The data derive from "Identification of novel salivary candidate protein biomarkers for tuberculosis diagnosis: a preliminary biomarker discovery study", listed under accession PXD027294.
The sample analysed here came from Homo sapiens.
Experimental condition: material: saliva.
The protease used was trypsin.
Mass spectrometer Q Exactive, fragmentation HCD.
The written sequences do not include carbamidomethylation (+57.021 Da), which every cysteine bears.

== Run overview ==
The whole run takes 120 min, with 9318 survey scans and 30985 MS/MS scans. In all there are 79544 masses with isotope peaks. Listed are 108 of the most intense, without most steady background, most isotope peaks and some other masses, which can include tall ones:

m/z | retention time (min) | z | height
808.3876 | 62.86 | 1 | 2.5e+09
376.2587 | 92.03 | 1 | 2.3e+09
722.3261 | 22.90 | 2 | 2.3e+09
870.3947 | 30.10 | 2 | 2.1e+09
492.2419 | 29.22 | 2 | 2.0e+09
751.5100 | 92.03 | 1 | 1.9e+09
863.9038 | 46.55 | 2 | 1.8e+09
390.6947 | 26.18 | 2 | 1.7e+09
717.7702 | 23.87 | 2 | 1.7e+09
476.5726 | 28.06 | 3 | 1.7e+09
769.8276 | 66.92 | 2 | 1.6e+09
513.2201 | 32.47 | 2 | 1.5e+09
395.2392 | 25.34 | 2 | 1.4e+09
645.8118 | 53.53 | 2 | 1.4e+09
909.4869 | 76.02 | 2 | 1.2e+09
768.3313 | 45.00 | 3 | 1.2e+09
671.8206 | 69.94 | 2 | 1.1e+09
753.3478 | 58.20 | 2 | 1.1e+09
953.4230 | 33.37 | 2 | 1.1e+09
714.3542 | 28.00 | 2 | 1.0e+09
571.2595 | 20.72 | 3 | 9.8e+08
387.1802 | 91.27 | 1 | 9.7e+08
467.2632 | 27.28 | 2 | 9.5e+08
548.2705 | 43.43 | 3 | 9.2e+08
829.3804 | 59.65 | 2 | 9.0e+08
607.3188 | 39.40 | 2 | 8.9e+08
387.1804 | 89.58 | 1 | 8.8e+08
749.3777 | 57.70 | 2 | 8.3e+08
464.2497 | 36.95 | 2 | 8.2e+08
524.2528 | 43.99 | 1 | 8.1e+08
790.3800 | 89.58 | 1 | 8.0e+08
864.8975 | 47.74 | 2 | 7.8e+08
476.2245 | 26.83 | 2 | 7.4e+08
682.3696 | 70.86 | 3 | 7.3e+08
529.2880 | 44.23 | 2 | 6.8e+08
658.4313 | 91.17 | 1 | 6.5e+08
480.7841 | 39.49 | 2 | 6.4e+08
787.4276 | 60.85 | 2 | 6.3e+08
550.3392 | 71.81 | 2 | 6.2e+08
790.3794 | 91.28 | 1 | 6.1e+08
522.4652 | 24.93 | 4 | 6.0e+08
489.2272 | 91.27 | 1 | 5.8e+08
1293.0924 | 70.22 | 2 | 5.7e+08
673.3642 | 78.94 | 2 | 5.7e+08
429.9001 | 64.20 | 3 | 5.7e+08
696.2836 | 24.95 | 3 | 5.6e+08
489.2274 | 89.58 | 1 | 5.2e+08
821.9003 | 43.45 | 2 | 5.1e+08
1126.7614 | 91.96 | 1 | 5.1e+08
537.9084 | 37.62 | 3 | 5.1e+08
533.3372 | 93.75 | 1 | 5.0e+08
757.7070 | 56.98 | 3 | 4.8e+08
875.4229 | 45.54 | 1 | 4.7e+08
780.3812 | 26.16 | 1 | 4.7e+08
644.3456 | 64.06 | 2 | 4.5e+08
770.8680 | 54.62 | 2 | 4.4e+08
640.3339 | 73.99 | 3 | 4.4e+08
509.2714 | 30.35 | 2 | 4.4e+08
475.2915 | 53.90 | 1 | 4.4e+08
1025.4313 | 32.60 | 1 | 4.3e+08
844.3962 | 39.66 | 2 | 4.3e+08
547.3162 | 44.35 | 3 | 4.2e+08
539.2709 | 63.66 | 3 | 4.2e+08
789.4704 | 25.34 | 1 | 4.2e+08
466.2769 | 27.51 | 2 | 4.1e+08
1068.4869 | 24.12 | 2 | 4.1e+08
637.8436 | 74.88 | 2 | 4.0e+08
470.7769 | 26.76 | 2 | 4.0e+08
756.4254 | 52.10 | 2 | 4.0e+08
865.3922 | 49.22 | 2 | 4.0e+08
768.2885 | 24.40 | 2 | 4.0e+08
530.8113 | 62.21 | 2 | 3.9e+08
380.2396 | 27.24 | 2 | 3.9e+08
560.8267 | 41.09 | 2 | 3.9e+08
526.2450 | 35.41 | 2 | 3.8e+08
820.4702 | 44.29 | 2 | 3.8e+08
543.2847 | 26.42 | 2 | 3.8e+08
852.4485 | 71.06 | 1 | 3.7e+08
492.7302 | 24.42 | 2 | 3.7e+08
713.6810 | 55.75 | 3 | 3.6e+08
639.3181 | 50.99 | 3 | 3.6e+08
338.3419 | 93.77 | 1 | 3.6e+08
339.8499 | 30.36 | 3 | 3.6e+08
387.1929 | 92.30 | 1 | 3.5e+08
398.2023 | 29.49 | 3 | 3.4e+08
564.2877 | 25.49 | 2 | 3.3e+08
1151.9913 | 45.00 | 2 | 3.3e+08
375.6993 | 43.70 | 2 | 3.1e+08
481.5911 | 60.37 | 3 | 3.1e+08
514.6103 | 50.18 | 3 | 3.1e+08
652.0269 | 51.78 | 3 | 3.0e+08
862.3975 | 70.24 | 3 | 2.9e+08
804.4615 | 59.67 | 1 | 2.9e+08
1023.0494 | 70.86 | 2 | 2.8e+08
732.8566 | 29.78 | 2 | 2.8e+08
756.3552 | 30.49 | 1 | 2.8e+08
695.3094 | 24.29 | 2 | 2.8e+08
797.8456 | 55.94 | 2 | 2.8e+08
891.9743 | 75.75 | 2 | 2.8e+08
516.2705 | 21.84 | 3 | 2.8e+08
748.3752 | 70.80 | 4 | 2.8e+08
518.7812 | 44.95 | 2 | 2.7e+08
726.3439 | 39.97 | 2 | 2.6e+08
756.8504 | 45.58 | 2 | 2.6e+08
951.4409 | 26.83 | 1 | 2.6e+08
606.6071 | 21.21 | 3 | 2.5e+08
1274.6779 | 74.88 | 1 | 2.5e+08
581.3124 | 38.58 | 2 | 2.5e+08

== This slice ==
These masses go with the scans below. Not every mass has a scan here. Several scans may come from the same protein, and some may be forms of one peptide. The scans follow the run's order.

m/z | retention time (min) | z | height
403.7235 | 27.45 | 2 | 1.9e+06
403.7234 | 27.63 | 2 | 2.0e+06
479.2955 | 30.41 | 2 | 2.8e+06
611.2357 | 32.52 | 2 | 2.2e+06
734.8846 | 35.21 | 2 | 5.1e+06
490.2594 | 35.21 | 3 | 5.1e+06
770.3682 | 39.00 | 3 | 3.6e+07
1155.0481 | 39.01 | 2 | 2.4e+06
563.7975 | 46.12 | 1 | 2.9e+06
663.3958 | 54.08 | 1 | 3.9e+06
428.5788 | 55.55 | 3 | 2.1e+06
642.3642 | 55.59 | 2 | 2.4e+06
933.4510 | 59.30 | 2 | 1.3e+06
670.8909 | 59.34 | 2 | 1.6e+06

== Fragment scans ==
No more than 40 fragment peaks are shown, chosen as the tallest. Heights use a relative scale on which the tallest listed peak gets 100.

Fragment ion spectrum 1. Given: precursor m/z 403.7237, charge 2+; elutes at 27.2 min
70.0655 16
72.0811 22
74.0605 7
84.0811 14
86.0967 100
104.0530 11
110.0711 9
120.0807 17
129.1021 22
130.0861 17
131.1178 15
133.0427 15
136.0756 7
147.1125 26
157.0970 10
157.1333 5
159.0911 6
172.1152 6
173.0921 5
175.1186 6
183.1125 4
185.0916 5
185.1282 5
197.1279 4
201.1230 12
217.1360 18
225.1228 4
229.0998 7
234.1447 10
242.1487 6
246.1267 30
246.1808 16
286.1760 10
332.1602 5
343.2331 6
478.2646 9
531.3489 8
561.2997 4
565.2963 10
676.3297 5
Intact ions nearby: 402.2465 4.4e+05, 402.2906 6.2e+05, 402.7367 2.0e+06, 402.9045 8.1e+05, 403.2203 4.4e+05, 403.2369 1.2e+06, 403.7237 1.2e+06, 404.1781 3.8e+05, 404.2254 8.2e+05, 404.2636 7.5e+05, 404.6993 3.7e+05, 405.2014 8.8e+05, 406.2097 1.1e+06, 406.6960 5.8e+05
Identified fragments:
  147.1125 y1 +K
  234.1447 y2 +S
  478.2646 y4 +PF
  565.2963 y5 +S
  242.1487 b2 +LQ
  129.1021 y1-H2O
  130.0861 y1-NH3
  676.3297 y6-NH3
  225.1228 b2-NH3
  157.0970 int. SP-CO
  185.0916 int. SP
  332.1602 int. SPF
  70.0655 imm P
  84.0811 imm K-NH3
  86.0967 imm L/I
  120.0807 imm F
Proposed sequence: LQSPFSK - 95%
Protein: Protein LEG1 homolog (LEG1, Q6P5S2)

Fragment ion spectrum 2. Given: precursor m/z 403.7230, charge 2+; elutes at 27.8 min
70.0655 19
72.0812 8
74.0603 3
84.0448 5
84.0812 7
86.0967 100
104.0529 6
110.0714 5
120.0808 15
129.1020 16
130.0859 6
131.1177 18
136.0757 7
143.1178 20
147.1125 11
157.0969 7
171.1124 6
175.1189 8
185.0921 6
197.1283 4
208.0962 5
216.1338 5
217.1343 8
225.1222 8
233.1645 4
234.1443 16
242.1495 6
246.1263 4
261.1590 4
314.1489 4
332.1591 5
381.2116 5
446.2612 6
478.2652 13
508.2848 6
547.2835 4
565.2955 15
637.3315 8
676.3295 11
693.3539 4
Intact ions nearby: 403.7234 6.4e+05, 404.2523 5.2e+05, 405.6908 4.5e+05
Same precursor as scan 1. The peaks in common include that scan's b2, y1, y2, y4 and y5.
Identified fragments:
  147.1125 y1 +K
  234.1443 y2 +S
  381.2116 y3 +F
  478.2652 y4 +P
  565.2955 y5 +S
  693.3539 y6 +Q
  242.1495 b2 +LQ
  129.1020 y1-H2O
  130.0859 y1-NH3
  216.1338 y2-H2O
  547.2835 y5-H2O
  676.3295 y6-NH3
  225.1222 b2-NH3
  157.0969 int. SP-CO
  185.0921 int. SP
  314.1489 int. SPF-H2O
  332.1591 int. SPF
  70.0655 imm P
  84.0448 imm Q-NH3
  84.0812 imm K-NH3
  86.0967 imm L/I
  120.0808 imm F
Proposed sequence: LQSPFSK - 99%
Protein: Protein LEG1 homolog (LEG1, Q6P5S2)

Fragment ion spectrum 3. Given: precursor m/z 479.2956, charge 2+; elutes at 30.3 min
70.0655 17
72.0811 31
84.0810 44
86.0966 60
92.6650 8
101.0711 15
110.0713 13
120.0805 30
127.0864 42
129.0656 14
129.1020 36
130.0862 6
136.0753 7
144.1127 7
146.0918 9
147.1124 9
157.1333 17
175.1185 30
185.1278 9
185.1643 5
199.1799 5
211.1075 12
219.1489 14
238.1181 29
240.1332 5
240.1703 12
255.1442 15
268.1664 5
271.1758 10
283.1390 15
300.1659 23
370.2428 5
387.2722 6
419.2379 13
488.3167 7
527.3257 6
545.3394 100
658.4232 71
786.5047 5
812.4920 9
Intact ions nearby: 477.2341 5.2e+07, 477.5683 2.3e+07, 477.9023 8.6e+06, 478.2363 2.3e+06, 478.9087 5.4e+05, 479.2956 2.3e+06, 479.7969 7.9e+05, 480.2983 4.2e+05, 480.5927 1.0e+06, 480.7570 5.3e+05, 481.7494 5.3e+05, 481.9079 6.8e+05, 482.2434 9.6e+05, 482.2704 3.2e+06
Identified fragments:
  175.1185 y1 +R
  545.3394 y4 +KEL
  658.4232 y5 +I
  129.0656 b2 +GA
  300.1659 b3 +K[+43.0058]
  271.1758 b5++ +IK
  527.3257 y4-H2O
  812.4920 y6-NH3
  283.1390 b3-NH3
  101.0711 a2
  84.0810 imm K-NH3
  86.0966 imm L/I
Proposed sequence: GAK[+43.0058]IKELR - 90%
Protein: Heterogeneous nuclear ribonucleoprotein K (HNRNPK, P61978)

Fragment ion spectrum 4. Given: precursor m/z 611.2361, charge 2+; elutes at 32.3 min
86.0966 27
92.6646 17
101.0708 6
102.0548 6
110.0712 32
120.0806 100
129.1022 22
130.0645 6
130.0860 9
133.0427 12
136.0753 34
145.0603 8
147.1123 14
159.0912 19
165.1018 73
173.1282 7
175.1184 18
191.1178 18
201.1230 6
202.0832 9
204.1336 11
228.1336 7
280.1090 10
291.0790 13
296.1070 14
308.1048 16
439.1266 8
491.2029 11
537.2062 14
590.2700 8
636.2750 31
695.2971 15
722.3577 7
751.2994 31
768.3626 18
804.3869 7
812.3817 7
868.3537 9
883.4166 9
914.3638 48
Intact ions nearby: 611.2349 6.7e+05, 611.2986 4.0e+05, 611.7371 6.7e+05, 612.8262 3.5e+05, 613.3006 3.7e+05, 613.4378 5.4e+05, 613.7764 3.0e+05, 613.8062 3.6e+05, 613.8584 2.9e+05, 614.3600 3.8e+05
Identified fragments:
  175.1184 y1 +R
  537.2062 y4 +SS[+27.9949]C
  636.2750 y5 +V
  751.2994 y6 +D
  914.3638 y7 +Y
  308.1048 b2 +FC
  280.1090 a2
  439.1266 int. CYD
  120.0806 imm F
  133.0427 imm C(cam)
  136.0753 imm Y
Proposed sequence: FCYDVSS[+27.9949]CR - 45% or FCYDVS[+27.9949]SCR - 45%
The site of the modification is ambiguous.
Protein: Protein LEG1 homolog (LEG1, Q6P5S2)

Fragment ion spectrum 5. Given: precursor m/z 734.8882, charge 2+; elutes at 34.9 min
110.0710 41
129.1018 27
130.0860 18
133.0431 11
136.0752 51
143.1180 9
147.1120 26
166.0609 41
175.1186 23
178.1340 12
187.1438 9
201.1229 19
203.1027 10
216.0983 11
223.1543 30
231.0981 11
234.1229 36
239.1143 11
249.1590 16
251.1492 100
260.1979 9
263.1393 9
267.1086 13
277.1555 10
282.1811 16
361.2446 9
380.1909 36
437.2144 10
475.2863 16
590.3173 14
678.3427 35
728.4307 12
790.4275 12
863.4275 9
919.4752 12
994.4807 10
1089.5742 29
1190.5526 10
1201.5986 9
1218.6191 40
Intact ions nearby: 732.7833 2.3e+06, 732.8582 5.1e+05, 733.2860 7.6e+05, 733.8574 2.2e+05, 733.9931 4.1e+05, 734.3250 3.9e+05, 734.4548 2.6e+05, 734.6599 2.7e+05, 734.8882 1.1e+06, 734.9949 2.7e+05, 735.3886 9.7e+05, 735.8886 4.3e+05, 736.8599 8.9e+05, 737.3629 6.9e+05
Identified fragments:
  147.1120 y1 +K
  260.1979 y2 +L
  361.2446 y3 +T
  475.2863 y4 +N
  590.3173 y5 +D
  790.4275 y7 +TV
  919.4752 y8 +E
  1089.5742 y10 +GL
  1218.6191 y11 +E
  678.3427 y12++ +H
  251.1492 b2 +LH
  380.1909 b3 +E
  437.2144 b4 +G
  994.4807 b9
  129.1018 y1-H2O
  130.0860 y1-NH3
  1201.5986 y11-NH3
  223.1543 a2
  201.1229 int. TV
  203.1027 int. ET-CO
  216.0983 int. NT
  231.0981 int. ET
  239.1143 int. HE-CO
  267.1086 int. HE
  110.0710 imm H
Proposed sequence: LHEGLETVDNTLK - 99%
Protein: BPI fold-containing family A member 2 (BPIFA2, Q96DR5)

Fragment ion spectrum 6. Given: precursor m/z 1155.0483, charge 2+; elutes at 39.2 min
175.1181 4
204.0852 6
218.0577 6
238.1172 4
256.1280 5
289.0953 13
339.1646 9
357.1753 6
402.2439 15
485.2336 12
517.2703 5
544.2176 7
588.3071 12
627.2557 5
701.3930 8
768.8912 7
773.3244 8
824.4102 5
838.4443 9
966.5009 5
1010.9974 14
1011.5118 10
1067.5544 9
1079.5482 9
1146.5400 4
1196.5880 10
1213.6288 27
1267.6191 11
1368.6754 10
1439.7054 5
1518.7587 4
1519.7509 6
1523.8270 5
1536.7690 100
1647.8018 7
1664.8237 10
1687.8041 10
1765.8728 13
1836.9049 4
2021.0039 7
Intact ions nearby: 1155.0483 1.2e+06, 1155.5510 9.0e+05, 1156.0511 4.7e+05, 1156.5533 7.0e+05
Identified fragments:
  175.1181 y1 +R
  402.2439 y3 +QV
  517.2703 y4 +D
  588.3071 y5 +A
  701.3930 y6 +I
  838.4443 y7 +H
  966.5009 y8 +Q
  1067.5544 y9 +T
  1196.5880 y10 +E
  1267.6191 y11 +A
  1368.6754 y12 +T
  1439.7054 y13 +A
  1536.7690 y14 +P
  768.8912 y14++
  1664.8237 y15 +Q
  1765.8728 y16 +T
  1836.9049 y17 +A
  2021.0039 y19 +PS
  1010.9974 y19++
  218.0577 b2 +CG
  289.0953 b3 +A
  544.2176 b6 +PSA
  773.3244 b8 +TQ
  1518.7587 y14-H2O
  1519.7509 y14-NH3
  1647.8018 y15-NH3
  824.4102 y15-NH3++
  627.2557 b7-H2O
  1146.5400 p-NH3++
  238.1172 int. APS-H2O
  256.1280 int. APS
  357.1753 int. PSAT
  485.2336 int. PSATQ
Proposed sequence: CGAPSATQPATAETQHIADQVR - 99%
Protein: Cystatin-B (CSTB, P04080)

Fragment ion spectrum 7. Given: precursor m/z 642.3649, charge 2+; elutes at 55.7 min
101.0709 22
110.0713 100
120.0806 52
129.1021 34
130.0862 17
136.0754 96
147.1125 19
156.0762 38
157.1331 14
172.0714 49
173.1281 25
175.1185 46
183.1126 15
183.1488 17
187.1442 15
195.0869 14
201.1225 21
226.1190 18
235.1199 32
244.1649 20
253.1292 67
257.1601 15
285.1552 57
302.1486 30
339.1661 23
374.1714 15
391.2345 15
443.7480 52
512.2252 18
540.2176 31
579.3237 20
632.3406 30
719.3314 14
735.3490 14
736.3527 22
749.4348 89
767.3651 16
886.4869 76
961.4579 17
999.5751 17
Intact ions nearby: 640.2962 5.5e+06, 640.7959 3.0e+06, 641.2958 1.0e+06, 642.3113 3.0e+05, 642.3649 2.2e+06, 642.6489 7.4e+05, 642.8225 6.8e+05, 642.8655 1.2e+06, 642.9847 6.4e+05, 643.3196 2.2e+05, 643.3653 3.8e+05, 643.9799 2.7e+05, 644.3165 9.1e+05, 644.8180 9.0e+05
Identified fragments:
  175.1185 y1 +R
  579.3237 y5
  749.4348 y7 +GI
  886.4869 y8 +H
  443.7480 y8++
  999.5751 y9 +I
  172.0714 b2 +NG
  285.1552 b3 +L
  257.1601 a3
  195.0869 int. HG
  110.0713 imm H
  120.0806 imm F
Proposed sequence: NGLIHGIASFVR - 99%
Protein: Neutrophil elastase (ELANE, P08246)

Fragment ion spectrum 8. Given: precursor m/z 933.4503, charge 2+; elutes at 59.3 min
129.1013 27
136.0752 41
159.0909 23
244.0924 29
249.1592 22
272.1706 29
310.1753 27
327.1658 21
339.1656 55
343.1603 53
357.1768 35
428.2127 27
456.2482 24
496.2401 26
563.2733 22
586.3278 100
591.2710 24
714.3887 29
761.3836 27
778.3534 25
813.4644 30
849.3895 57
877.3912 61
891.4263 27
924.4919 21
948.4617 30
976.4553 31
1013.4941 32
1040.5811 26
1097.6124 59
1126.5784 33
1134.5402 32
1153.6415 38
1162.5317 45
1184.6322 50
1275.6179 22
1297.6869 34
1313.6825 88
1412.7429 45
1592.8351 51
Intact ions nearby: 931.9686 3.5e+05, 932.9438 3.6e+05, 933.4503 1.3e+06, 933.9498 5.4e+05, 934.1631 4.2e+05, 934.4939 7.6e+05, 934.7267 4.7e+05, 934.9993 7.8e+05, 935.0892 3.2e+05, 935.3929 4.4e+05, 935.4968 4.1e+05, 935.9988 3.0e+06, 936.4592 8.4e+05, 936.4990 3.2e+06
Identified fragments:
  563.2733 y5
  877.3912 y9
  976.4553 y10 +V
  1162.5317 y11 +W
  1275.6179 y12 +L
  357.1768 b4
  428.2127 b5 +A
  591.2710 b6 +Y
  129.1013 y1-H2O
  339.1656 b4-H2O
  244.0924 int. GT[+27.9949]G
  327.1658 int. PSAA
  343.1603 int. VGT[+27.9949]G
  136.0752 imm Y
  159.0909 imm W
Proposed sequence: TPSAAYLWVGT[+27.9949]GASEAEK - 35% or other - 65%
Protein: Gelsolin (GSN, P06396), if the peptide is right

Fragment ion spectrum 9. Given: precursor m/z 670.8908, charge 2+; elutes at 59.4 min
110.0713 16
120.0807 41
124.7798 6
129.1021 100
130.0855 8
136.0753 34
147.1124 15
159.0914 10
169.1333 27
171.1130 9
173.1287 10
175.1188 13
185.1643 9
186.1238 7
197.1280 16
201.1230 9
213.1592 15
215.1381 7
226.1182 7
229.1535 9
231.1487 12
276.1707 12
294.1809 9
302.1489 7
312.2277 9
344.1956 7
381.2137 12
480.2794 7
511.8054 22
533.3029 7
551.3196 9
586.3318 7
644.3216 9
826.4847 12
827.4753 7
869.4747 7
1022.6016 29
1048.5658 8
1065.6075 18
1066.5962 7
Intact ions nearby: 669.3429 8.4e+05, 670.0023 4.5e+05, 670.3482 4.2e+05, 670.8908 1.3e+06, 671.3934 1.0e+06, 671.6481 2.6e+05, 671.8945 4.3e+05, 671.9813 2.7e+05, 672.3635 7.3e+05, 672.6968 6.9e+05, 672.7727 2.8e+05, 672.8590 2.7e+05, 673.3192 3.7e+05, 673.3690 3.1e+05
Identified fragments:
  147.1124 y1 +K
  294.1809 y2 +F
  381.2137 y3 +S
  480.2794 y4 +V
  551.3196 y5 +A
  826.4847 y7 +FK
  1022.6016 y9 +PV
  511.8054 y9++
  129.1021 y1-H2O
  130.0855 y1-NH3
  276.1707 y2-H2O
  533.3029 y5-H2O
  302.1489 b2-NH3
  344.1956 int. FPV
  120.0807 imm F
Proposed sequence: K[+43.0058]FPVFKAVSFK - 55% or KFPVFK[+43.0058]AVSFK - 30% or other - 15%
The site of the modification is ambiguous.
Protein: Cystatin-B (CSTB, P04080)

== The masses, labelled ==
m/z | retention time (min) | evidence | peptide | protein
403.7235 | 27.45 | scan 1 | LQSPFSK | LEG1
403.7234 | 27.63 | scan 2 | LQSPFSK | LEG1
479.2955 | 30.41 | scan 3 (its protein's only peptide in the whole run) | GAK[+43.0058]IKELR | HNRNPK (rests on one peptide)
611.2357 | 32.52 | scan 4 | FCYDVSS[+27.9949]CR (site uncertain) | LEG1
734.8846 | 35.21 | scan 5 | LHEGLETVDNTLK | BPIFA2
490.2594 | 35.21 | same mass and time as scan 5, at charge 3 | LHEGLETVDNTLK | BPIFA2
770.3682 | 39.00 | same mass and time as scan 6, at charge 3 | CGAPSATQPATAETQHIADQVR | CSTB
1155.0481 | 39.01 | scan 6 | CGAPSATQPATAETQHIADQVR | CSTB
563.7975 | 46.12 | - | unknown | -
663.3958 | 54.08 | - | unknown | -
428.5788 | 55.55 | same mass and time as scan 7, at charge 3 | NGLIHGIASFVR | ELANE
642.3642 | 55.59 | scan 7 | NGLIHGIASFVR | ELANE
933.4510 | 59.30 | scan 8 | TPSAAYLWVGT[+27.9949]GASEAEK (only a guess) | GSN, if the peptide is right
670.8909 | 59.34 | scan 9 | K[+43.0058]FPVFKAVSFK (site uncertain) | CSTB

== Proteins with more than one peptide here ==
- Scans 1, 2 and 4: 2 peptides of Protein LEG1 homolog (LEG1, Q6P5S2). These scans cover residues 168-176 and 193-199 of its 330 residues.
- Scans 6 and 9: 2 peptides of Cystatin-B (CSTB, P04080). These scans cover residues 3-24 and 34-44 of its 98 residues.